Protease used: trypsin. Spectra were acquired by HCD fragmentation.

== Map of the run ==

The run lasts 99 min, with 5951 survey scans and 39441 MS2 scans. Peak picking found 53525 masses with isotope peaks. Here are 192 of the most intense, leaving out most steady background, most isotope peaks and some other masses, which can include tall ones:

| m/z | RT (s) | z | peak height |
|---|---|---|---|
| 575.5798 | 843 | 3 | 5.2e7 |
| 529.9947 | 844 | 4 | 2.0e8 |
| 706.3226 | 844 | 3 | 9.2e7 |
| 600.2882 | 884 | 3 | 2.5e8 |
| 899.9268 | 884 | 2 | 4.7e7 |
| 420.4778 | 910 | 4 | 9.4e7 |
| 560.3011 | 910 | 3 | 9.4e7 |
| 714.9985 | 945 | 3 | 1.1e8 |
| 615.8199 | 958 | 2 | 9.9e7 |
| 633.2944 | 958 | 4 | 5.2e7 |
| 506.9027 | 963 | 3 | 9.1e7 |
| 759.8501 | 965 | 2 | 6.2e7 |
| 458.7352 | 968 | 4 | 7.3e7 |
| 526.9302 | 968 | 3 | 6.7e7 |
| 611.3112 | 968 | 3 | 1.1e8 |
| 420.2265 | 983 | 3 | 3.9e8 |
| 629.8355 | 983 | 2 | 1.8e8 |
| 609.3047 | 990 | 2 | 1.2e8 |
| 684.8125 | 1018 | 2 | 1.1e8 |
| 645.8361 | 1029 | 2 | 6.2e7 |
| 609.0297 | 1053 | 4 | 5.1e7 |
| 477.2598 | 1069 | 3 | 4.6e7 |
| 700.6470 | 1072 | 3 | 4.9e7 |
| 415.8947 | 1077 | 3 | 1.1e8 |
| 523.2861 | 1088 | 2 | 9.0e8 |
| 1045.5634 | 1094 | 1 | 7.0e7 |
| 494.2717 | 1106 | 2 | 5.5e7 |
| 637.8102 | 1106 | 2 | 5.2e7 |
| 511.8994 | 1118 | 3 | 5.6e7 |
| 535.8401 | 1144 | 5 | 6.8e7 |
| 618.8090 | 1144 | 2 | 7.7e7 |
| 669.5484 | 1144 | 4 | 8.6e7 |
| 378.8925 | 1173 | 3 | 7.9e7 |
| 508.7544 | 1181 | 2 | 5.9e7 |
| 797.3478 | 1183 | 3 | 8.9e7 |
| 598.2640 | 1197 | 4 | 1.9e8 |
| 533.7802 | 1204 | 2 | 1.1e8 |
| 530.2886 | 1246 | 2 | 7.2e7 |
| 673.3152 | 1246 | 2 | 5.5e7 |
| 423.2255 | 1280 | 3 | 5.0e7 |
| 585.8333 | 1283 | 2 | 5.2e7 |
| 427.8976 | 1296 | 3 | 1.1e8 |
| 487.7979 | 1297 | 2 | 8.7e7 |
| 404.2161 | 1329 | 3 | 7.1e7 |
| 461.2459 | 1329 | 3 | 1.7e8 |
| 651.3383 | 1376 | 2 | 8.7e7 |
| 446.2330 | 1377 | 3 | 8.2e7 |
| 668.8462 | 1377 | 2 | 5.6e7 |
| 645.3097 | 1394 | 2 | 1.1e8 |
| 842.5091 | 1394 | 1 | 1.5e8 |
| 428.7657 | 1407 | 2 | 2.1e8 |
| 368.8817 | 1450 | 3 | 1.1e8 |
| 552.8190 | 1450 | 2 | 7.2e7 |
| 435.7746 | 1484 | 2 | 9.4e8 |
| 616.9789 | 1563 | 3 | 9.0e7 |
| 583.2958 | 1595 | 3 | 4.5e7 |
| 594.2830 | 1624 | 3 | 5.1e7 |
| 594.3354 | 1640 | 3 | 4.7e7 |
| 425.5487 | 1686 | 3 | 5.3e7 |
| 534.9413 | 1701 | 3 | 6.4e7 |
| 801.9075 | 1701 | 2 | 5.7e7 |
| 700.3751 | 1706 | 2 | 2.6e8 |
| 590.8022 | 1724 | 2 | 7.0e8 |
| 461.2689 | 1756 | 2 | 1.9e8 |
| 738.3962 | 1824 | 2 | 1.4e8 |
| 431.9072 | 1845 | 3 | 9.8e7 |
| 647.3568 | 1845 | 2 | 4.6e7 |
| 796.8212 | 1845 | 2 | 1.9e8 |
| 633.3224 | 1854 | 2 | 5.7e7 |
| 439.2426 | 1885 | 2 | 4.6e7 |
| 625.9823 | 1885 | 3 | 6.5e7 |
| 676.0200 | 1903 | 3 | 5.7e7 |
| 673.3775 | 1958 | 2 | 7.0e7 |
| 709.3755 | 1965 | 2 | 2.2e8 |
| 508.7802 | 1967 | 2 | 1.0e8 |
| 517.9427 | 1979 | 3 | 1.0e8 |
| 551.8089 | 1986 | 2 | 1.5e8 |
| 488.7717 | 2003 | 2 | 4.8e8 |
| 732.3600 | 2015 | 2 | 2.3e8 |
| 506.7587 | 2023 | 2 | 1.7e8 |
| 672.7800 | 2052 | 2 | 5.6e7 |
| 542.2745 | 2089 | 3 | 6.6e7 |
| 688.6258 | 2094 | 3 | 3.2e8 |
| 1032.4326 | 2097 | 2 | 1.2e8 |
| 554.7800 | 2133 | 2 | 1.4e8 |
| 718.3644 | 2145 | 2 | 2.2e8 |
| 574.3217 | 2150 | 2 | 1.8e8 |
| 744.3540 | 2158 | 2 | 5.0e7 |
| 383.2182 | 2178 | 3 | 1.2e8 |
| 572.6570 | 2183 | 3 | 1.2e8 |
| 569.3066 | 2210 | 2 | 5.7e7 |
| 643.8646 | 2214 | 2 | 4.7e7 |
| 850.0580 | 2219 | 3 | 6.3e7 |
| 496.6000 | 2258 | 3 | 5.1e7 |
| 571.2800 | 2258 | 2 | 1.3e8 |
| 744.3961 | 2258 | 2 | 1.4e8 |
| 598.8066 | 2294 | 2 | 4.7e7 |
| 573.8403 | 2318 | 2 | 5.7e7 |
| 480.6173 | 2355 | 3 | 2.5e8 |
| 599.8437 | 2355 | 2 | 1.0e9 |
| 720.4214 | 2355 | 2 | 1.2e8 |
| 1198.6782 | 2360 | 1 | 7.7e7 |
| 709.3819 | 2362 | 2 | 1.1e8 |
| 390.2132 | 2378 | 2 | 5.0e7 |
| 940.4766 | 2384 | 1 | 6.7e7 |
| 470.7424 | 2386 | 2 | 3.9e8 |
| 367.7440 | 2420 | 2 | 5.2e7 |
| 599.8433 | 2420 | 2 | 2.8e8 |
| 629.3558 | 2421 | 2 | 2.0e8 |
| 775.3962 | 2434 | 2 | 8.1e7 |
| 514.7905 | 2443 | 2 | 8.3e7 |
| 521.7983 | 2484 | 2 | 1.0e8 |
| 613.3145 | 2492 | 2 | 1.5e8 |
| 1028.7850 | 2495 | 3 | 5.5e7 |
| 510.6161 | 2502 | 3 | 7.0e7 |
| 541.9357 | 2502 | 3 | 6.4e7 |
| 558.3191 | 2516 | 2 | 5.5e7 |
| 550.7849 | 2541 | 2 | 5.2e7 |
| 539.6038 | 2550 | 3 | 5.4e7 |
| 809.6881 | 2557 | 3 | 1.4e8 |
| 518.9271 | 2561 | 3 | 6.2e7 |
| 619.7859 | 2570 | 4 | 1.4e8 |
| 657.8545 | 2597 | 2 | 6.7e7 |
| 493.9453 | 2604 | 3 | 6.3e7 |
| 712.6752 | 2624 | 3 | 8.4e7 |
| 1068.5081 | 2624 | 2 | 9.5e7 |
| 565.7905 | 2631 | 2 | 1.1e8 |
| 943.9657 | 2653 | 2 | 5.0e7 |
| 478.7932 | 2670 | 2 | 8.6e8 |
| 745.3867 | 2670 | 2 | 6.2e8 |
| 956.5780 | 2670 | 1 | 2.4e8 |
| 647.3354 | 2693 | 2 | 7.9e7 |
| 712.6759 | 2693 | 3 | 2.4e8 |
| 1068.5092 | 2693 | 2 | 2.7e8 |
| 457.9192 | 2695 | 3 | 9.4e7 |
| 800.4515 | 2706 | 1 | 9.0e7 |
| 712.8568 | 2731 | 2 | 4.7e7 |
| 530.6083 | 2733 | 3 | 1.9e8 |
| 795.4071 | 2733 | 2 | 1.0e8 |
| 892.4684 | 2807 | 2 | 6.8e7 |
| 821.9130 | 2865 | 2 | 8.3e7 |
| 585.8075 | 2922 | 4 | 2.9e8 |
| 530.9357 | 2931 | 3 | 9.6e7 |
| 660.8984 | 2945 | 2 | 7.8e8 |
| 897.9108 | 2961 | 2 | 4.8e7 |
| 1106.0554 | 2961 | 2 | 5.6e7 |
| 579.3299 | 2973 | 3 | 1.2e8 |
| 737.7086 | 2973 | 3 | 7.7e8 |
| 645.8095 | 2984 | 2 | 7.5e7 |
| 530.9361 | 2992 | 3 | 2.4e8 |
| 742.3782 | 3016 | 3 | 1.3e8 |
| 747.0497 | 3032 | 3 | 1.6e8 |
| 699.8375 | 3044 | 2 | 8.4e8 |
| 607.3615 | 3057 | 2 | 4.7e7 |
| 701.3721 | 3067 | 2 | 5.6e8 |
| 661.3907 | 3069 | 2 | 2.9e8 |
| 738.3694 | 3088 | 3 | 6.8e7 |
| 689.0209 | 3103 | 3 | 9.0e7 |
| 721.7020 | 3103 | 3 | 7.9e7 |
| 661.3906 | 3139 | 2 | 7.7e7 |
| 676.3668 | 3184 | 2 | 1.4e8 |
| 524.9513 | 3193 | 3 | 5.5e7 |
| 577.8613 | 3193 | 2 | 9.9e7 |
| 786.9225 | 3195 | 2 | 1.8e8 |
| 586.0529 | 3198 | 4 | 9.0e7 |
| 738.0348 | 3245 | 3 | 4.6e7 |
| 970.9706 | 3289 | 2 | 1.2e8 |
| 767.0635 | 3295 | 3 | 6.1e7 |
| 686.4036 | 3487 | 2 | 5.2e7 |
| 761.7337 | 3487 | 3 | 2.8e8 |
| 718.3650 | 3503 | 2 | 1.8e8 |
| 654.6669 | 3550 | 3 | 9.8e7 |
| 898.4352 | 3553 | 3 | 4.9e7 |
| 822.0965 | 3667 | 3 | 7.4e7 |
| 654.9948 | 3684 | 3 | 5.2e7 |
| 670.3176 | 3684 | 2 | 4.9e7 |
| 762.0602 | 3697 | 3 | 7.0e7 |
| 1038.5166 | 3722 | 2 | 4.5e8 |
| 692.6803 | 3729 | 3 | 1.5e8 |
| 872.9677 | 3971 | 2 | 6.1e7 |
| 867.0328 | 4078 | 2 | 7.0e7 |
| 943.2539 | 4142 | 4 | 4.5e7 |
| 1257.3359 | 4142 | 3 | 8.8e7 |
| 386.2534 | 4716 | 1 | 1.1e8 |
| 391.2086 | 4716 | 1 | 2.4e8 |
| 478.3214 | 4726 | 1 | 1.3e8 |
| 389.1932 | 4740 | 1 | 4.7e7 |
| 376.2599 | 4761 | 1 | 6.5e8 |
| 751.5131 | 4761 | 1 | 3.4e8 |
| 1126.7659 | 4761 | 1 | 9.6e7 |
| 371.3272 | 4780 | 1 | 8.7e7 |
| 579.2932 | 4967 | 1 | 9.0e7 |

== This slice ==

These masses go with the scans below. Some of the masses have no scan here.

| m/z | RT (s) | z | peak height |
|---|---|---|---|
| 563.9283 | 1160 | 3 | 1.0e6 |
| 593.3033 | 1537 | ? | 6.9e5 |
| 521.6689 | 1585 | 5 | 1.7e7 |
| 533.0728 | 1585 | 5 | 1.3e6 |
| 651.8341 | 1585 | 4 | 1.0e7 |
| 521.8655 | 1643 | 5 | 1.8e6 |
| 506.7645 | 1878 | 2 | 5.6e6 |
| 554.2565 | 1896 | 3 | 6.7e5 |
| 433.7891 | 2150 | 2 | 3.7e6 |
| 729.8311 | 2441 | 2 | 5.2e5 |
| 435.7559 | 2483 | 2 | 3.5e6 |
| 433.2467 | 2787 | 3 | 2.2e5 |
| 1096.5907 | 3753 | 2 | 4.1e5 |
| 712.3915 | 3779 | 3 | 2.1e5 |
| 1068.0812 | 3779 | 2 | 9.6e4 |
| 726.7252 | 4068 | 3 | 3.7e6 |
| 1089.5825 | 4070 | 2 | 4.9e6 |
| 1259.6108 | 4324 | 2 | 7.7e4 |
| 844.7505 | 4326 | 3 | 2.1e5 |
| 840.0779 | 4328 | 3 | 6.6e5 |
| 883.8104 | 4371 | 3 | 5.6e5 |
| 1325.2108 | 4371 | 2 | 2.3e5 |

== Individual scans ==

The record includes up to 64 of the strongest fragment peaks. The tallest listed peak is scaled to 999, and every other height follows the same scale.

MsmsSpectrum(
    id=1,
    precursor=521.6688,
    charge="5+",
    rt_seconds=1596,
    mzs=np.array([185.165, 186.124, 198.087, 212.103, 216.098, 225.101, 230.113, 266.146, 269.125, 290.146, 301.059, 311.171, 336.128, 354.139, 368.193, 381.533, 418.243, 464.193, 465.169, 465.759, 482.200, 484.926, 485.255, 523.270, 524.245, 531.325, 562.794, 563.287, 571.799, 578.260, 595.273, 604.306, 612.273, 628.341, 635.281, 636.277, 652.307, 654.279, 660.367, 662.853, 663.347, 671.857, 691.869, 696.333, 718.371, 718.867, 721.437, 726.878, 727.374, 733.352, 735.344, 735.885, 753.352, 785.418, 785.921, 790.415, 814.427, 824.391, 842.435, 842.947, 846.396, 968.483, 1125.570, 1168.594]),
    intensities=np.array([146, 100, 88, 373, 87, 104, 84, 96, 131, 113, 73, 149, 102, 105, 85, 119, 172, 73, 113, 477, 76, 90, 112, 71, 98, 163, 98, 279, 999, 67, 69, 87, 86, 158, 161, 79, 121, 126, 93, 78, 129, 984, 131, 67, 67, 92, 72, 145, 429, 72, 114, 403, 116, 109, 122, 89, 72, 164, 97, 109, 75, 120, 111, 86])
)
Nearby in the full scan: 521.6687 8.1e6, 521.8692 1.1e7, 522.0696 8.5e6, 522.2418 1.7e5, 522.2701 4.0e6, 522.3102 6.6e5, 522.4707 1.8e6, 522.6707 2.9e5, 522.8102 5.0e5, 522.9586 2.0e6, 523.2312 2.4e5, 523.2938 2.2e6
Ion assignments: 290.146 y2 +DR, 418.243 y3 +K, 531.325 y4 +I, 660.367 y5 +E, 465.759 y7 2+ +RN, 523.270 y8 2+ +D, 571.799 y9 2+ +P, 381.533 y9 3+, 628.341 y10 2+ +L, 671.857 y11 2+ +S, 735.885 y12 2+ +Q, 785.418 y13 2+ +V, 842.435 y14 2+ +N, 654.279 b6, 824.391 b8 +LG, 1125.570 y9-NH3, 562.794 y9-H2O 2+, 563.287 y9-NH3 2+, 662.853 y11-H2O 2+, 663.347 y11-NH3 2+, 726.878 y12-H2O 2+, 727.374 y12-NH3 2+, 636.277 b6-H2O, 198.087 int QS-H2O, 212.103 int PN, 216.098 int QS, 230.113 int TQ, 269.125 int GPN, 311.171 int PNV, 336.128 int SHE-H2O, 354.139 int SHE, 368.193 int GPNV, 482.200 int QSHE, 612.273 int PDRNE, 785.921 y13 2+ isotope
Peptide call: ATQSHELGPNVQSLPDRNEIKDR
Certainty: 99%

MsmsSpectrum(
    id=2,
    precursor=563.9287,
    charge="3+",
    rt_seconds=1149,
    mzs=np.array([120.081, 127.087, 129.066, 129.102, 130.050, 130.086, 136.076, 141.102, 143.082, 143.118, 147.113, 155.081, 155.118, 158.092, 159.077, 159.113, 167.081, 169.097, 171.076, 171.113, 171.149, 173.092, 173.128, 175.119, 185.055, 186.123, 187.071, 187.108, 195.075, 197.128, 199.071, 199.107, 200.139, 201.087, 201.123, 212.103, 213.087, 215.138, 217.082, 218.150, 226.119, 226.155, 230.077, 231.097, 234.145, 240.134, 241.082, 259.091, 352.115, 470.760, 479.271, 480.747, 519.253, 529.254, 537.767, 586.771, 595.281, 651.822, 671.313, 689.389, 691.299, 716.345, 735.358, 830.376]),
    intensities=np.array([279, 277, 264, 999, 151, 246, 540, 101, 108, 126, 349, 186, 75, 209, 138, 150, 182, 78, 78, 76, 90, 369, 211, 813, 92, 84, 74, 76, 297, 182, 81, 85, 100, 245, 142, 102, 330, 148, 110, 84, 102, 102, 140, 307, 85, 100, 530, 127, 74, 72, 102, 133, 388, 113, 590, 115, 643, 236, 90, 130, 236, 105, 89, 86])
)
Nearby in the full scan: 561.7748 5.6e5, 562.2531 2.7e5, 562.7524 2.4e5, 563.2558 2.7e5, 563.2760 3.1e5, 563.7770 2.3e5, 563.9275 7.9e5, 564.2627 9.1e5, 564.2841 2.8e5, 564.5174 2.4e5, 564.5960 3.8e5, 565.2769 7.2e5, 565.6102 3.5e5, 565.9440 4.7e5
Ion assignments: 175.119 y1 +R, 519.253 y5, 691.299 y7 +GD, 480.747 y9 2+ +LR, 537.767 y10 2+ +N, 595.281 y11 2+ +D, 651.822 y12 2+ +L, 716.345 y13 2+ +E, 259.091 b2 +EE, 158.092 y1-NH3, 830.376 y8-NH3, 529.254 y10-NH3 2+, 586.771 y11-NH3 2+, 241.082 b2-H2O, 231.097 a2, 230.077 int GDG
Peptide call: EEELDNLRGDGTGER
Certainty: 99%

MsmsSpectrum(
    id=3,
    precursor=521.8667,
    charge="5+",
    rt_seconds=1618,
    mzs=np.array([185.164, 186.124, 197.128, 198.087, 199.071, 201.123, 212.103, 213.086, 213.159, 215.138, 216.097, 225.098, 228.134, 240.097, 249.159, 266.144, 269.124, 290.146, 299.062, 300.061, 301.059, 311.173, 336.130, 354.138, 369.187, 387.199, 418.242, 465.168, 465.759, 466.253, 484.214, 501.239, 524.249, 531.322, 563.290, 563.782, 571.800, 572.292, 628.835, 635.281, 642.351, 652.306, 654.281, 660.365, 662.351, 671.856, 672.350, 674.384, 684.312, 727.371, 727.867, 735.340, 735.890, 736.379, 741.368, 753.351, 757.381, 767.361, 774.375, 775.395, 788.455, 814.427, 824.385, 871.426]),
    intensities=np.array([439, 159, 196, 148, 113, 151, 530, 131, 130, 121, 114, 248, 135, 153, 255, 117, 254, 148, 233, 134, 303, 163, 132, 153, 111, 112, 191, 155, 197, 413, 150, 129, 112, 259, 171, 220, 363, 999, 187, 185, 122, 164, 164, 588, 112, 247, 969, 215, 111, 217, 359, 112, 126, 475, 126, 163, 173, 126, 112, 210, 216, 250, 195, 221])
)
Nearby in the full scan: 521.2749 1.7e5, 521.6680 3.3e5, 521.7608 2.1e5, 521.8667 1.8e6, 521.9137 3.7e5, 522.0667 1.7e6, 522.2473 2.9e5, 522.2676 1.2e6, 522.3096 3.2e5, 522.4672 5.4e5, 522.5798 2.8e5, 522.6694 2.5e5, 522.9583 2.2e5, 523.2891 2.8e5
Relative to scan 1, this peptide measures about 0.99 Da heavier. Recurring here: scan 1's b6, b8, y2, y3, y4 and y5. Moved by the same mass, divided by the ion's charge: scan 1's y7 2+ to 466.253, y9 2+ to 572.292, y10 2+ to 628.835, y11 2+ to 672.350, y12 2+ to 736.379.
Ion assignments: 290.146 y2 +DR, 418.242 y3 +K, 531.322 y4 +I, 660.365 y5 +E, 775.395 y6 +N[+0.9840], 466.253 y7 2+ +R, 311.173 y7 3+, 572.292 y9 2+ +PD, 628.835 y10 2+ +L, 672.350 y11 2+ +S, 736.379 y12 2+ +Q, 654.281 b6, 767.361 b7 +L, 824.385 b8 +G, 642.351 y5-H2O, 757.381 y6-H2O, 563.290 y9-H2O 2+, 563.782 y9-NH3 2+, 727.371 y12-H2O 2+, 727.867 y12-NH3 2+, 198.087 int QS-H2O, 201.123 int SL, 212.103 int PN, 213.086 int PD, 216.097 int QS, 225.098 int SH, 228.134 int VQ, 269.124 int GPN, 369.187 int PDR, 484.214 int PDRN[+0.9840]
Peptide call: ATQSHELGPNVQSLPDRN[+0.9840]EIKDR
Certainty: 98%

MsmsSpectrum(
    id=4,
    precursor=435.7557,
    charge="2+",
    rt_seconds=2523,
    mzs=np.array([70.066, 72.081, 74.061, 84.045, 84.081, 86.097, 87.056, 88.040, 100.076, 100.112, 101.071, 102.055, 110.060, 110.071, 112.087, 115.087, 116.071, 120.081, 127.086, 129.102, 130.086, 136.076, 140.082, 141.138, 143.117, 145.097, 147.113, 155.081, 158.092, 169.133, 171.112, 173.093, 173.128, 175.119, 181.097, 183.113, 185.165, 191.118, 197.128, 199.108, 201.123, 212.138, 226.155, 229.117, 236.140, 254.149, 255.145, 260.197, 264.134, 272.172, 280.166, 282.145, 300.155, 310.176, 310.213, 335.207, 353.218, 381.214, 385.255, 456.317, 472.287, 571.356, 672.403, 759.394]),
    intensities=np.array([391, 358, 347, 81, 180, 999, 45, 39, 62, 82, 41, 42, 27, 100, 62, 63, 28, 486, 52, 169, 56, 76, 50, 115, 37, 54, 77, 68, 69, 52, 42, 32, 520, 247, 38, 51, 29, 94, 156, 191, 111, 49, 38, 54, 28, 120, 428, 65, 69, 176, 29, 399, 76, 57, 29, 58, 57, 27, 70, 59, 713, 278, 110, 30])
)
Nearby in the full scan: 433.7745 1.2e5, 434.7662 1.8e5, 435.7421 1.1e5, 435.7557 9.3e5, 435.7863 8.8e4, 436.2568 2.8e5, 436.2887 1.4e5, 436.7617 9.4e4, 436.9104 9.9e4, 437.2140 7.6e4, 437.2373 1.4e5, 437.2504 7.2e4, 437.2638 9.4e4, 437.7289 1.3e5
Ion assignments: 175.119 y1 +R, 272.172 y2 +P, 385.255 y3 +L, 472.287 y4 +S, 672.403 y6 +SL, 199.108 b2 +PT, 158.092 y1-NH3, 255.145 y2-NH3, 181.097 b2-H2O, 381.214 b4-H2O, 171.112 a2, 70.066 immonium P, 74.061 immonium T, 86.097 immonium L/I, 112.087 immonium R-NH3
Peptide call: PTSLSLPR
Certainty: 75%

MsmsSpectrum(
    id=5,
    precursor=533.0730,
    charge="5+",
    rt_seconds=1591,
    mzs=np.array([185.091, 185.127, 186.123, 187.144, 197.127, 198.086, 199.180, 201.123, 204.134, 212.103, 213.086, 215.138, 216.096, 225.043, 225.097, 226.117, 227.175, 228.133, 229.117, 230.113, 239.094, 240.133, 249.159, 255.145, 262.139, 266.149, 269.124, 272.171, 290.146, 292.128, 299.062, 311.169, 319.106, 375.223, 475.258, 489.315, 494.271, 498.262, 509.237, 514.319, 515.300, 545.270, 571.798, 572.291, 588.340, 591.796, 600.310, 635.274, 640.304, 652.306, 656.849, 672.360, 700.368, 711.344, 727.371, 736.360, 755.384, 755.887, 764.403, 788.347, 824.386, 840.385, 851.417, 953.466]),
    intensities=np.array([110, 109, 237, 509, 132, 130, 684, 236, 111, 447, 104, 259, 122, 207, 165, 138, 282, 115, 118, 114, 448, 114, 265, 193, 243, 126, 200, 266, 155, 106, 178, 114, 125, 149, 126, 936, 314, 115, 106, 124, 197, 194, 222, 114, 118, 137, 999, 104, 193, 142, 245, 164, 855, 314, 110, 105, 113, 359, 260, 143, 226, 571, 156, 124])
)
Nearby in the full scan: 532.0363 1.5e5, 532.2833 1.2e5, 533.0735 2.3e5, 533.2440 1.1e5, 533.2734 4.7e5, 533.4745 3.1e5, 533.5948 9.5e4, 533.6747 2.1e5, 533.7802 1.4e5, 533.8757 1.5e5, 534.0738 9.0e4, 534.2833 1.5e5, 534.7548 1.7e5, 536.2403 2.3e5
Ion assignments: 290.146 y2 +DR, 475.258 y3 +K[+57.0215], 588.340 y4 +I, 494.271 y7 2+ +RNE, 600.310 y9 2+ +PD, 656.849 y10 2+ +L, 700.368 y11 2+ +S, 764.403 y12 2+ +Q, 824.386 b8, 591.796 y9-NH3 2+, 755.384 y12-H2O 2+, 755.887 y12-NH3 2+, 509.237 b10-H2O 2+, 269.124 int GPN, 311.169 int PNV
Peptide call: ATQSHELGPNVQSLPDRNEIK[+57.0215]DR
Certainty: 40%

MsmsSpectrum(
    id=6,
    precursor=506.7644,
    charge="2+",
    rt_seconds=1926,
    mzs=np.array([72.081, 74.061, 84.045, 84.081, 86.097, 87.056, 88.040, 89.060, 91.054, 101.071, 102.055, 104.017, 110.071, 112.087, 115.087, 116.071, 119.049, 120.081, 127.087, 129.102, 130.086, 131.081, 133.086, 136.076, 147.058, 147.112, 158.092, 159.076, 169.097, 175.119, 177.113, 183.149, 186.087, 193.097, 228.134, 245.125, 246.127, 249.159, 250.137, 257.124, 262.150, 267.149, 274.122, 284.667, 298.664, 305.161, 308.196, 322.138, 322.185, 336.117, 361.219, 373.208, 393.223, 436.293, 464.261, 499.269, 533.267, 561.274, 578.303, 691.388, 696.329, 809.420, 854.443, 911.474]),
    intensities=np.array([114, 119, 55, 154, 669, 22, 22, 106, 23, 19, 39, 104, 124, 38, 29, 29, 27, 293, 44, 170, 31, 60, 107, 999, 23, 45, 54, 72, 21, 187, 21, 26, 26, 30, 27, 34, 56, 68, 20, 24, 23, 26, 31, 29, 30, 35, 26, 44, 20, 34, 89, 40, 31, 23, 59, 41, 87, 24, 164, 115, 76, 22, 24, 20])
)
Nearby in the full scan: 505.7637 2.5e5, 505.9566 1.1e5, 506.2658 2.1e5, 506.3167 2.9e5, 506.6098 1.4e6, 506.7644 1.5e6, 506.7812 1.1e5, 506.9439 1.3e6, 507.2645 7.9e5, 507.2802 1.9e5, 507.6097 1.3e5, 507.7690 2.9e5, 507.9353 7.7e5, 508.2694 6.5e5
Ion assignments: 175.119 y1 +R, 322.185 y2 +F, 393.223 y3 +A, 464.261 y4 +A, 578.303 y5 +N, 691.388 y6 +I, 854.443 y7 +Y, 911.474 y8 +G, 159.076 b2 +TG, 322.138 b3 +Y, 158.092 y1-NH3, 305.161 y2-NH3, 561.274 y5-NH3, 74.061 a1, 131.081 a2, 186.087 int NA, 228.134 int IN, 257.124 int NAA, 86.097 immonium L/I, 87.056 immonium N, 112.087 immonium R-NH3, 120.081 immonium F, 136.076 immonium Y
Peptide call: TGYINAAFR
Certainty: 99%

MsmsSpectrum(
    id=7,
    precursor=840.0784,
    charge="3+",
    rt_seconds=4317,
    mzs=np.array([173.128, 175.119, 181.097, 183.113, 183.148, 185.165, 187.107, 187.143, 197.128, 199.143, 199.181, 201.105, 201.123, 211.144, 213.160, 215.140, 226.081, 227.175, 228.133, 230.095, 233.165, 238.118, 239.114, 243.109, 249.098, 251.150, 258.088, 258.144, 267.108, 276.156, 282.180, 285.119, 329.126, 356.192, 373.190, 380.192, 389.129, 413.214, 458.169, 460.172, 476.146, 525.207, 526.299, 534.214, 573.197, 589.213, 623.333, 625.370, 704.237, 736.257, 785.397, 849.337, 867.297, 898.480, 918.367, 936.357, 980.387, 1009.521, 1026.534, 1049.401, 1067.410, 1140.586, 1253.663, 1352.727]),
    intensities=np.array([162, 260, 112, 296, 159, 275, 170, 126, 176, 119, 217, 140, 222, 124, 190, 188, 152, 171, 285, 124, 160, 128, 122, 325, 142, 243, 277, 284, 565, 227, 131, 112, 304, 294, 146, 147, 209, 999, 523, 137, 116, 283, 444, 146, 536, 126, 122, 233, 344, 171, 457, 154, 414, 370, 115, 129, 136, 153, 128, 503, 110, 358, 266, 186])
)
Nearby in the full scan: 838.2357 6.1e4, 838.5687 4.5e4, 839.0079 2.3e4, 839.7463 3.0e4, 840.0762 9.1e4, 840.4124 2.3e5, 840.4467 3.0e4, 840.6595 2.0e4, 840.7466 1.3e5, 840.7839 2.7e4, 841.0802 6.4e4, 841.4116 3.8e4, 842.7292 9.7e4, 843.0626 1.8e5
Ion assignments: 276.156 y2 +EK, 413.214 y3 +H, 526.299 y4 +L, 625.370 y5 +V, 785.397 y6 +C[+57.0215], 898.480 y7 +L, 1026.534 y8 +Q, 1140.586 y9 +N, 1253.663 y10 +L, 1352.727 y11 +V, 389.129 b3 +MPC[+57.0215], 460.172 b4 +A, 589.213 b5 +E, 704.237 b6 +D, 867.297 b7 +Y, 980.387 b8 +L, 1067.410 b9 +S, 258.144 y2-H2O, 1009.521 y8-NH3, 1049.401 b9-H2O, 201.105 a2, 173.128 int LS-CO, 183.113 int LS-H2O, 185.165 int VL-CO, 187.107 int SV, 199.143 int VV, 201.123 int LS, 213.160 int VL, 228.133 int LN, 230.095 int PC[+57.0215]-CO, 239.114 int HE-CO, 243.109 int NQ, 249.098 int HE-H2O, 251.150 int LH, 258.088 int PC[+57.0215], 267.108 int HE, 329.126 int PC[+57.0215]A, 356.192 int LNQ, 373.190 int LC[+57.0215]V, 380.192 int LHE, 458.169 int PC[+57.0215]AE, 476.146 int C[+57.0215]AED, 573.197 int PC[+57.0215]AED, 736.257 int PC[+57.0215]AEDY
Peptide call: MPC[+57.0215]AEDYLSVVLNQLC[+57.0215]VLHEK
Certainty: 95%

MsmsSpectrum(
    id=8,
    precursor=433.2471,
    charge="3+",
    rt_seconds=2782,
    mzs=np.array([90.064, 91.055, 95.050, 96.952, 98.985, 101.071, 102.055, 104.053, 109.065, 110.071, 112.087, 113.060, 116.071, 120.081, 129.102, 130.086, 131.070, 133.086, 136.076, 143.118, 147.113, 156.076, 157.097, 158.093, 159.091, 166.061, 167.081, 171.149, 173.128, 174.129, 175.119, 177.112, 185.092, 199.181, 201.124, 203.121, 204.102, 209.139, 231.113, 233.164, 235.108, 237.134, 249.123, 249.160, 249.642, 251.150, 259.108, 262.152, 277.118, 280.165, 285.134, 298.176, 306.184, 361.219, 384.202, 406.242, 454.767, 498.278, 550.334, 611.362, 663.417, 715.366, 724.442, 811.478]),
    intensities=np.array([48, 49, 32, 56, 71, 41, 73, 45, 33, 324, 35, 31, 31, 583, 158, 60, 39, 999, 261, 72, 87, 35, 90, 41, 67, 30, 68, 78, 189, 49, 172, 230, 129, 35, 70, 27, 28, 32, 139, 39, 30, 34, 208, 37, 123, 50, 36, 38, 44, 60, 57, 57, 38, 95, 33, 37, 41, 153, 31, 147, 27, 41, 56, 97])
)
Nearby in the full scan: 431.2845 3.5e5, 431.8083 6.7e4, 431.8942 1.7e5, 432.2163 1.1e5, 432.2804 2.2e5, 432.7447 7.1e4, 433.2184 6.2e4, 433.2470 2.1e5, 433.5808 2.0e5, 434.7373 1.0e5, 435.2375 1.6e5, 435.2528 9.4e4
Ion assignments: 175.119 y1 +R, 262.152 y2 +S, 361.219 y3 +V, 498.278 y4 +H, 249.642 y4 2+, 611.362 y5 +L, 306.184 y5 2+, 724.442 y6 +I, 811.478 y7 +S, 406.242 y7 2+, 454.767 y8 2+ +P, 277.118 b2 +EF, 158.093 y1-NH3, 259.108 b2-H2O, 102.055 a1, 249.123 a2, 280.165 int IPS-H2O, 298.176 int IPS, 110.071 immonium H, 112.087 immonium R-NH3, 120.081 immonium F
Peptide call: EFIPSILHVSR
Certainty: 99%

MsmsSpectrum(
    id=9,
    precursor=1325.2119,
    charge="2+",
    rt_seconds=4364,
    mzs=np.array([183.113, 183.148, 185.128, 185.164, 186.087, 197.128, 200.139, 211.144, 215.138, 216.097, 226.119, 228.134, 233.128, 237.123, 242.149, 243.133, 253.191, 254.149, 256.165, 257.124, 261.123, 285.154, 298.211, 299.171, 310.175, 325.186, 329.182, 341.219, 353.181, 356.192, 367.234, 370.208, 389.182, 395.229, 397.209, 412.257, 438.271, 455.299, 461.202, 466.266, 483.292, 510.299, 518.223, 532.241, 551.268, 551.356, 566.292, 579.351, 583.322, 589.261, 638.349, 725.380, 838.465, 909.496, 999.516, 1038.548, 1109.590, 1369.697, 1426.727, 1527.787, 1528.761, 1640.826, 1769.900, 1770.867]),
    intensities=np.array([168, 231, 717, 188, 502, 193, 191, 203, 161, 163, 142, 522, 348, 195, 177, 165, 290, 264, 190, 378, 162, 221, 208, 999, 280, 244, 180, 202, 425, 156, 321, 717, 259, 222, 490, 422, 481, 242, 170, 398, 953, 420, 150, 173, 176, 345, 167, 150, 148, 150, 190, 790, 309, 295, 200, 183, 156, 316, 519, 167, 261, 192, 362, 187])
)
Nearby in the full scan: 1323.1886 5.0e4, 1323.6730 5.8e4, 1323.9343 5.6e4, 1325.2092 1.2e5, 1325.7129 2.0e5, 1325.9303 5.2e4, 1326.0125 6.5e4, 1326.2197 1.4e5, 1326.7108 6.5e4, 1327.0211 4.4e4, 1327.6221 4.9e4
Ion assignments: 310.175 y2 +YK, 397.209 y3 +S, 510.299 y4 +L, 638.349 y5 +Q, 725.380 y6 +S, 838.465 y7 +L, 909.496 y8 +A, 1038.548 y9 +E, 1109.590 y10 +A, 1369.697 y12 +PY, 1426.727 y13 +G, 1527.787 y14 +T, 1640.826 y15 +L, 1769.900 y16 +E, 185.128 b2 +AL, 298.211 b3 +L, 412.257 b4 +N, 483.292 b5 +A, 395.229 b4-NH3, 466.266 b5-NH3, 579.351 b6-NH3, 455.299 a5, 186.087 int NA, 197.128 int LT-H2O, 200.139 int LN-CO, 215.138 int LT, 216.097 int SQ, 228.134 int LN, 233.128 int PY-CO, 242.149 int QL, 243.133 int LE, 261.123 int PY, 285.154 int IGN, 299.171 int LNA, 329.182 int LSQ, 341.219 int LLN, 356.192 int NAIG, 389.182 int GPYA, 461.202 int PYAE, 532.241 int PYAEA
Peptide call: ALLNAIGNLELTGPYAEALSQLSYK
Certainty: 99%

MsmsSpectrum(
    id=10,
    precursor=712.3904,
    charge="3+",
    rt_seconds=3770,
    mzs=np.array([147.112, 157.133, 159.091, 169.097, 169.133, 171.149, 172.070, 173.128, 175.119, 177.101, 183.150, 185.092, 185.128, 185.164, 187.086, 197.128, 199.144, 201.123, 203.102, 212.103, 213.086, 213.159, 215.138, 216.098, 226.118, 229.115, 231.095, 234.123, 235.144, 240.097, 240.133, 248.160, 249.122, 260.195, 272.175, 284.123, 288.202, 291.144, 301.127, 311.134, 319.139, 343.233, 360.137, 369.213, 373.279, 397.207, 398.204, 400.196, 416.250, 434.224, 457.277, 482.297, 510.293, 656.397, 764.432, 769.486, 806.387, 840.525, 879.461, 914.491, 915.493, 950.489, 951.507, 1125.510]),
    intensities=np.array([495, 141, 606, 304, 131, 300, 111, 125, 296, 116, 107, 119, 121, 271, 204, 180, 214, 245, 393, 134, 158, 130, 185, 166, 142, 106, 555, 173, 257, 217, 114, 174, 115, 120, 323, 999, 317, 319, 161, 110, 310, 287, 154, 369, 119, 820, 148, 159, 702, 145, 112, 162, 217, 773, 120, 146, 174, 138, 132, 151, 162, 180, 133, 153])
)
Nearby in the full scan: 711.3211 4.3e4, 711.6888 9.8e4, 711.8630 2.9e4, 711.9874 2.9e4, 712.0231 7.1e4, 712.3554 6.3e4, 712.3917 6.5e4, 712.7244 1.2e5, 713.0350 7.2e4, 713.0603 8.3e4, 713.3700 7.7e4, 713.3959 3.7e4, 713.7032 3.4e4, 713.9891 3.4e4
Ion assignments: 147.112 y1 +K, 260.195 y2 +I, 373.279 y3 +L, 656.397 y6 +PAD, 769.486 y7 +L, 840.525 y8 +A, 235.144 a2, 159.091 immonium W
Peptide call: VYKNWVFTEQALPADLIK
Certainty: 90%

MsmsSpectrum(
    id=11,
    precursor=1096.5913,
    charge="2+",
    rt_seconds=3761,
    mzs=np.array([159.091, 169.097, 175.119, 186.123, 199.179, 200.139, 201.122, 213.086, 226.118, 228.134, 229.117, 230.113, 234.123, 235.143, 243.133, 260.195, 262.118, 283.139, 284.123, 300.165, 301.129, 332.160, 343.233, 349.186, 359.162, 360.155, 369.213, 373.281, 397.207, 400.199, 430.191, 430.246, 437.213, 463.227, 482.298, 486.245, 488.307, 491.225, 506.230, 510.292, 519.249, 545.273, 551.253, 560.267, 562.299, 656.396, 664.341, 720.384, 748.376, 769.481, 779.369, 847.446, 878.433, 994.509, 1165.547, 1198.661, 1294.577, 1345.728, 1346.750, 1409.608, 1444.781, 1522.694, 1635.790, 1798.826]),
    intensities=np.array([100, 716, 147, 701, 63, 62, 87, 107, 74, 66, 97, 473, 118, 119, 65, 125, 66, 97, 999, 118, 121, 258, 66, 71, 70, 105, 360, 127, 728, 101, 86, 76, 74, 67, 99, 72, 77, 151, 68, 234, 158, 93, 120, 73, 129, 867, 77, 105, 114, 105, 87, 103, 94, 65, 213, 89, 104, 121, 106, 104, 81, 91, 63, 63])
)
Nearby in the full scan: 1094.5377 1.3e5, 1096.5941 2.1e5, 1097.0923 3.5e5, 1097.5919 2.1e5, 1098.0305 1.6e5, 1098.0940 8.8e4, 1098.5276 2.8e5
Compared with scan 10, the neutral mass is about 57.02 Da heavier. Shared peaks include scan 10's y2, y3, y6 and y7.
Ion assignments: 260.195 y2 +IK, 373.281 y3 +L, 488.307 y4 +D, 656.396 y6 +PA, 769.481 y7 +L, 1198.661 y11, 1345.728 y12 +F, 1444.781 y13 +V, 562.299 b4, 748.376 b5 +W, 847.446 b6 +V, 994.509 b7 +F, 430.246 b3-H2O, 545.273 b4-NH3, 235.143 a2, 720.384 a5, 284.123 int PAD, 397.207 int LPAD, 400.199 int NWV, 430.191 int TEQA, 463.227 int YK[+57.0215]N, 486.245 int K[+57.0215]NW, 510.292 int PADLI, 159.091 immonium W
Peptide call: VYK[+57.0215]NWVFTEQALPADLIK
Certainty: 55%
Close rivals: [+57.0215]-VYKNWVFTEQALPADLIK (20%)
Too few site-determining ions to place the modification firmly.

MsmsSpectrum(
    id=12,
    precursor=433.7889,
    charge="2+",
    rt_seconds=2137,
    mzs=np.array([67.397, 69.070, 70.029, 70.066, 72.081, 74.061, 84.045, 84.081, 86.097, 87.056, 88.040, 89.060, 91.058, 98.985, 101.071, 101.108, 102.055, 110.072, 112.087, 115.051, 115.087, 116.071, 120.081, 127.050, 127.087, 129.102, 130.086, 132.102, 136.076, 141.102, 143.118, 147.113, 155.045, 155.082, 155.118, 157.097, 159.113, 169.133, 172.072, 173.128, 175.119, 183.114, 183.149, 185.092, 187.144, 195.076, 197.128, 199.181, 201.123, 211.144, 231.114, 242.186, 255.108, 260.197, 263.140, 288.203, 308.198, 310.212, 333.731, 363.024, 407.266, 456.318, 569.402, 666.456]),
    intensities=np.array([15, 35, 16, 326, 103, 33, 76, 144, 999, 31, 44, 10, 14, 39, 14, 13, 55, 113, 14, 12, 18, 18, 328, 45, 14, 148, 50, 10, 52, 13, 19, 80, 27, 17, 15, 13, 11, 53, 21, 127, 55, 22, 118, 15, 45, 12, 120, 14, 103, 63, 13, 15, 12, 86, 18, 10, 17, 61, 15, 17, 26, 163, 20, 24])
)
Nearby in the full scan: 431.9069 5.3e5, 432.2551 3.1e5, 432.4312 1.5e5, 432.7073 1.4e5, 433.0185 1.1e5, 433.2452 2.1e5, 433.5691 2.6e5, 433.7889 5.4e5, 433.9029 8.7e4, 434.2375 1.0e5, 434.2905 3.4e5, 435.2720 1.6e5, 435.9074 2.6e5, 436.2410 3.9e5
Ion assignments: 147.113 y1 +K, 260.197 y2 +I, 456.318 y4 +PV, 569.402 y5 +L, 666.456 y6 +P, 333.731 y6 2+, 201.123 b2 +IS, 129.102 y1-H2O, 130.086 y1-NH3, 242.186 y2-H2O, 183.114 b2-H2O, 173.128 a2, 157.097 int SP-CO, 169.133 int PV-CO, 183.149 int PL-CO, 185.092 int SP, 197.128 int PV, 211.144 int PL, 308.198 int PLP, 310.212 int LPV, 407.266 int PLPV, 70.066 immonium P, 72.081 immonium V, 84.081 immonium K-NH3, 86.097 immonium L/I, 101.108 immonium K
Peptide call: ISPLPVIK
Certainty: 50%
Close rivals: ISPLPVLK (50%)
I/L variants: identical fragment masses.

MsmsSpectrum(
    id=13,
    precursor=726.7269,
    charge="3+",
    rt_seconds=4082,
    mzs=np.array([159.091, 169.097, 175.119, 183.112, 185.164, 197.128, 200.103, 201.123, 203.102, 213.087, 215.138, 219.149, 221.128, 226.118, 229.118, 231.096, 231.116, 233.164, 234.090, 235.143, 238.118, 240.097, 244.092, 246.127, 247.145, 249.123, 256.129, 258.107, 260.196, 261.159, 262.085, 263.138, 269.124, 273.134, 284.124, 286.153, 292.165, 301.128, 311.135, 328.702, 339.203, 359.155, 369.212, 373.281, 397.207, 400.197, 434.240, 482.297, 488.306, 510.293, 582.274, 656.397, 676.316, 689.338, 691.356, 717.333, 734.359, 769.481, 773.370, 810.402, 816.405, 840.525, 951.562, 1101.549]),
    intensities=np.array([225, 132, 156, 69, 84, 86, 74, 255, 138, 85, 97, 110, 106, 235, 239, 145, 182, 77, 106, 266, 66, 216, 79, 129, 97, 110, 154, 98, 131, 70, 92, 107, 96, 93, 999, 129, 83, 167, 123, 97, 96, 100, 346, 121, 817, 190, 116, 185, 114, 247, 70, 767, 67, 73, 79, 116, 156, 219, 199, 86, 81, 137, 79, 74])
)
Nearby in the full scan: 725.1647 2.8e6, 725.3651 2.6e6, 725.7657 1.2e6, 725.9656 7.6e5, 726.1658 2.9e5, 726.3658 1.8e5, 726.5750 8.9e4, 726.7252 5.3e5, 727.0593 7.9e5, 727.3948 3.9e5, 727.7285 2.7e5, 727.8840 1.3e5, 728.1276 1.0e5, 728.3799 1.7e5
Compared with scan 10, this peptide measures about 43.01 Da heavier. Recurring here: scan 10's y2, y3, y6, y7 and y8.
Ion assignments: 260.196 y2 +IK, 373.281 y3 +L, 488.306 y4 +D, 656.397 y6 +PA, 328.702 y6 2+, 769.481 y7 +L, 840.525 y8 +A, 263.138 b2 +VY, 434.240 b3 +K[+43.0058], 734.359 b5 +NW, 717.333 b5-NH3, 816.405 b6-NH3, 235.143 a2, 284.124 int PAD, 359.155 int TEQ, 397.207 int LPAD, 400.197 int NWV, 510.293 int PADLI, 159.091 immonium W
Peptide call: VYK[+43.0058]NWVFTEQALPADLIK
Certainty: 90%

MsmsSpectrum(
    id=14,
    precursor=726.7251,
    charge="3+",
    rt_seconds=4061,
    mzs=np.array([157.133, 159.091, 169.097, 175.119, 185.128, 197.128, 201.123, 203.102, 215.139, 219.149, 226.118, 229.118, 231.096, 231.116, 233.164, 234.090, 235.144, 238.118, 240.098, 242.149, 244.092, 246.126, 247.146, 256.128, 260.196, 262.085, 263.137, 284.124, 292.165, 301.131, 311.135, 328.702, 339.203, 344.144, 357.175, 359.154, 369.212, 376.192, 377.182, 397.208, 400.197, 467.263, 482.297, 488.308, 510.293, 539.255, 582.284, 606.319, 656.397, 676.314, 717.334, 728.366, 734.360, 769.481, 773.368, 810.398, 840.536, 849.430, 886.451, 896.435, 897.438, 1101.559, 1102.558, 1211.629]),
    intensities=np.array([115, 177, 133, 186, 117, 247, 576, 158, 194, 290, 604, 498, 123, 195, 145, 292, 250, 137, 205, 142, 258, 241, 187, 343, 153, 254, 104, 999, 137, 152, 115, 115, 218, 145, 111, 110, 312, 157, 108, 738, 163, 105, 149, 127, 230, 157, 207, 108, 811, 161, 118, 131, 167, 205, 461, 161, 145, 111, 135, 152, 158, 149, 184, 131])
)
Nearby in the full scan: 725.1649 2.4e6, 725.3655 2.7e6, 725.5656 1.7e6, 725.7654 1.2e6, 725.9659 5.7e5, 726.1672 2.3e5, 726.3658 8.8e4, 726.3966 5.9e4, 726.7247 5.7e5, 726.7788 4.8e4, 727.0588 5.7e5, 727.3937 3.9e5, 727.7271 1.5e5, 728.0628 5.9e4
Ion assignments: 260.196 y2 +IK, 488.308 y4 +DL, 656.397 y6 +PA, 328.702 y6 2+, 769.481 y7 +L, 263.137 b2 +VY, 734.360 b5 +K[+43.0058]NW, 717.334 b5-NH3, 235.144 a2, 159.091 immonium W
Peptide call: VYK[+43.0058]NWVFTEQALPADLIK
Certainty: 40%

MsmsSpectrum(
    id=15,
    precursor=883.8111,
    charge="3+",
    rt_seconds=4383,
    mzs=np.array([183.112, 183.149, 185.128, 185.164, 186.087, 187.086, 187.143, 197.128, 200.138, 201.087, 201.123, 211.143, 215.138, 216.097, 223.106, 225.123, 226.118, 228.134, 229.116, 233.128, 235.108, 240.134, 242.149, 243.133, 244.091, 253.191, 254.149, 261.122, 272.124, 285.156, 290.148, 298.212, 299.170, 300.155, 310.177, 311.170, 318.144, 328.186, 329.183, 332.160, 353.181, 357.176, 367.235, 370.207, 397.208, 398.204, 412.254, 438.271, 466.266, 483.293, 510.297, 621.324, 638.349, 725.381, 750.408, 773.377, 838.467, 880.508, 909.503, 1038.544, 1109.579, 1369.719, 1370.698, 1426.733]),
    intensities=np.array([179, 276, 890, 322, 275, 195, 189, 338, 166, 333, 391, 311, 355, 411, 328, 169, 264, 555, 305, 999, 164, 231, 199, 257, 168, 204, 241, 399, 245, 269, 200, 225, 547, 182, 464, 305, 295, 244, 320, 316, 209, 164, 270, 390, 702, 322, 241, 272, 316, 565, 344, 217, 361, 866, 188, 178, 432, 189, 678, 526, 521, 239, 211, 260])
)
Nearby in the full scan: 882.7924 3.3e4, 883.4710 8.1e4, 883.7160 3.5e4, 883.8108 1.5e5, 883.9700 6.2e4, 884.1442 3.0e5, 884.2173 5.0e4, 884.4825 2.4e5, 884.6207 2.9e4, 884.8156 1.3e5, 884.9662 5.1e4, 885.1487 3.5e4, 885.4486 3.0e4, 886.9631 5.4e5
Same neutral mass as scan 9, at another charge and at about the same time. Shared peaks include that scan's y4, y5, y6, y7, y8, y9, y10 and y13.
Ion assignments: 310.177 y2 +YK, 397.208 y3 +S, 510.297 y4 +L, 638.349 y5 +Q, 725.381 y6 +S, 838.467 y7 +L, 909.503 y8 +A, 1038.544 y9 +E, 1109.579 y10 +A, 1426.733 y13 +GPY, 185.128 b2 +AL, 298.212 b3 +L, 412.254 b4 +N, 483.293 b5 +A, 621.324 y5-NH3, 311.170 y5-NH3 2+, 466.266 b5-NH3, 750.408 b8-NH3, 242.149 int AIG, 272.124 int AEA, 285.156 int IGN, 299.170 int LNA, 318.144 int GPY, 329.183 int LSQ, 332.160 int PYA, 357.176 int NLE
Peptide call: ALLNAIGNLELTGPYAEALSQLSYK
Certainty: 99%

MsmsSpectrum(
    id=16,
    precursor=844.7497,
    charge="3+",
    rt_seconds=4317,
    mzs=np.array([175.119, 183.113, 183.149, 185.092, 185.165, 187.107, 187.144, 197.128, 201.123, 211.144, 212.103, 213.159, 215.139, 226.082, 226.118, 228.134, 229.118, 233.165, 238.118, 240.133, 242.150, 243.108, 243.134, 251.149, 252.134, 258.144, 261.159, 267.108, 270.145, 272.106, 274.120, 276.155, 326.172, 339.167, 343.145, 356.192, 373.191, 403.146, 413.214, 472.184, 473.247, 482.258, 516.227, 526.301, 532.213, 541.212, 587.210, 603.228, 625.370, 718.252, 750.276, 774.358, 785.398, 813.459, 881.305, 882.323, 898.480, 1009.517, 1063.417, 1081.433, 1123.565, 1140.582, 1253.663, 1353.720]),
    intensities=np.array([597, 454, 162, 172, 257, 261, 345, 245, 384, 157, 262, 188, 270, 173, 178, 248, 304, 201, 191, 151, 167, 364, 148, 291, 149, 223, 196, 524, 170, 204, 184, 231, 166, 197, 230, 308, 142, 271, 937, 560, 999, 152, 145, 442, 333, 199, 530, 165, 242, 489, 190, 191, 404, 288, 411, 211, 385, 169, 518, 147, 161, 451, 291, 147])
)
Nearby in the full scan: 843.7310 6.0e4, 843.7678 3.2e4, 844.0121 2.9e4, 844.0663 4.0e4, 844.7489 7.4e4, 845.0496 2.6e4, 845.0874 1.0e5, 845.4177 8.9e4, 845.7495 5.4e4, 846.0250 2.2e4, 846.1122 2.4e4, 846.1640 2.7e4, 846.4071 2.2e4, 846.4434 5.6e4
Compared with scan 7, the neutral mass is about 14.01 Da heavier. Shared peaks include that scan's y2, y3, y4, y5, y6, y7, y9 and y10. Moved by the same mass: scan 7's b3 to 403.146, b5 to 603.228, b6 to 718.252, b9 to 1081.433.
Ion assignments: 276.155 y2 +EK, 413.214 y3 +H, 526.301 y4 +L, 625.370 y5 +V, 785.398 y6 +C[+57.0215], 898.480 y7 +L, 1140.582 y9 +NQ, 1253.663 y10 +L, 403.146 b3 +MPC[+71.0371], 603.228 b5 +AE, 718.252 b6 +D, 1081.433 b9 +YLS, 258.144 y2-H2O, 1009.517 y8-NH3, 1123.565 y9-NH3, 1063.417 b9-H2O, 343.145 int PC[+71.0371]A, 356.192 int LNQ, 373.191 int LC[+57.0215]V, 472.184 int PC[+71.0371]AE, 587.210 int PC[+71.0371]AED, 750.276 int PC[+71.0371]AEDY
Peptide call: MPC[+71.0371]AEDYLSVVLNQLC[+57.0215]VLHEK
Certainty: 65%

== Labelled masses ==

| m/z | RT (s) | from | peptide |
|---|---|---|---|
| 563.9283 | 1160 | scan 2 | EEELDNLRGDGTGER |
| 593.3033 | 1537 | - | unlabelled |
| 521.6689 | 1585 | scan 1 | ATQSHELGPNVQSLPDRNEIKDR |
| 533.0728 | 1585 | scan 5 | ATQSHELGPNVQSLPDRNEIK[+57.0215]DR (only a guess) |
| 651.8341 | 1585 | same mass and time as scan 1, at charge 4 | ATQSHELGPNVQSLPDRNEIKDR |
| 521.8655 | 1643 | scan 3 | ATQSHELGPNVQSLPDRN[+0.9840]EIKDR |
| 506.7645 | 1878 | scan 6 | TGYINAAFR |
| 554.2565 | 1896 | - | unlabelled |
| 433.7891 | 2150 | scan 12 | ISPLPVIK (I or L uncertain) |
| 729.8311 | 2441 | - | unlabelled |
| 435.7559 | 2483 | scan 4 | PTSLSLPR (uncertain) |
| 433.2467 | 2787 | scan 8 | EFIPSILHVSR |
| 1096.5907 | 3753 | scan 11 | VYK[+57.0215]NWVFTEQALPADLIK (uncertain) |
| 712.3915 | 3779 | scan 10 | VYKNWVFTEQALPADLIK |
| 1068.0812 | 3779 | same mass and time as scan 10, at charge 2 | VYKNWVFTEQALPADLIK |
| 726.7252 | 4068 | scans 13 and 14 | VYK[+43.0058]NWVFTEQALPADLIK |
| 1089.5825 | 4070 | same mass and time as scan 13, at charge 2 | VYK[+43.0058]NWVFTEQALPADLIK |
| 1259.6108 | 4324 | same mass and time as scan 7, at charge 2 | MPC[+57.0215]AEDYLSVVLNQLC[+57.0215]VLHEK |
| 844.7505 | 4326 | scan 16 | MPC[+71.0371]AEDYLSVVLNQLC[+57.0215]VLHEK (uncertain) |
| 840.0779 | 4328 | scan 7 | MPC[+57.0215]AEDYLSVVLNQLC[+57.0215]VLHEK |
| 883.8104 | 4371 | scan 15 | ALLNAIGNLELTGPYAEALSQLSYK |
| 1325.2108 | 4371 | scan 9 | ALLNAIGNLELTGPYAEALSQLSYK |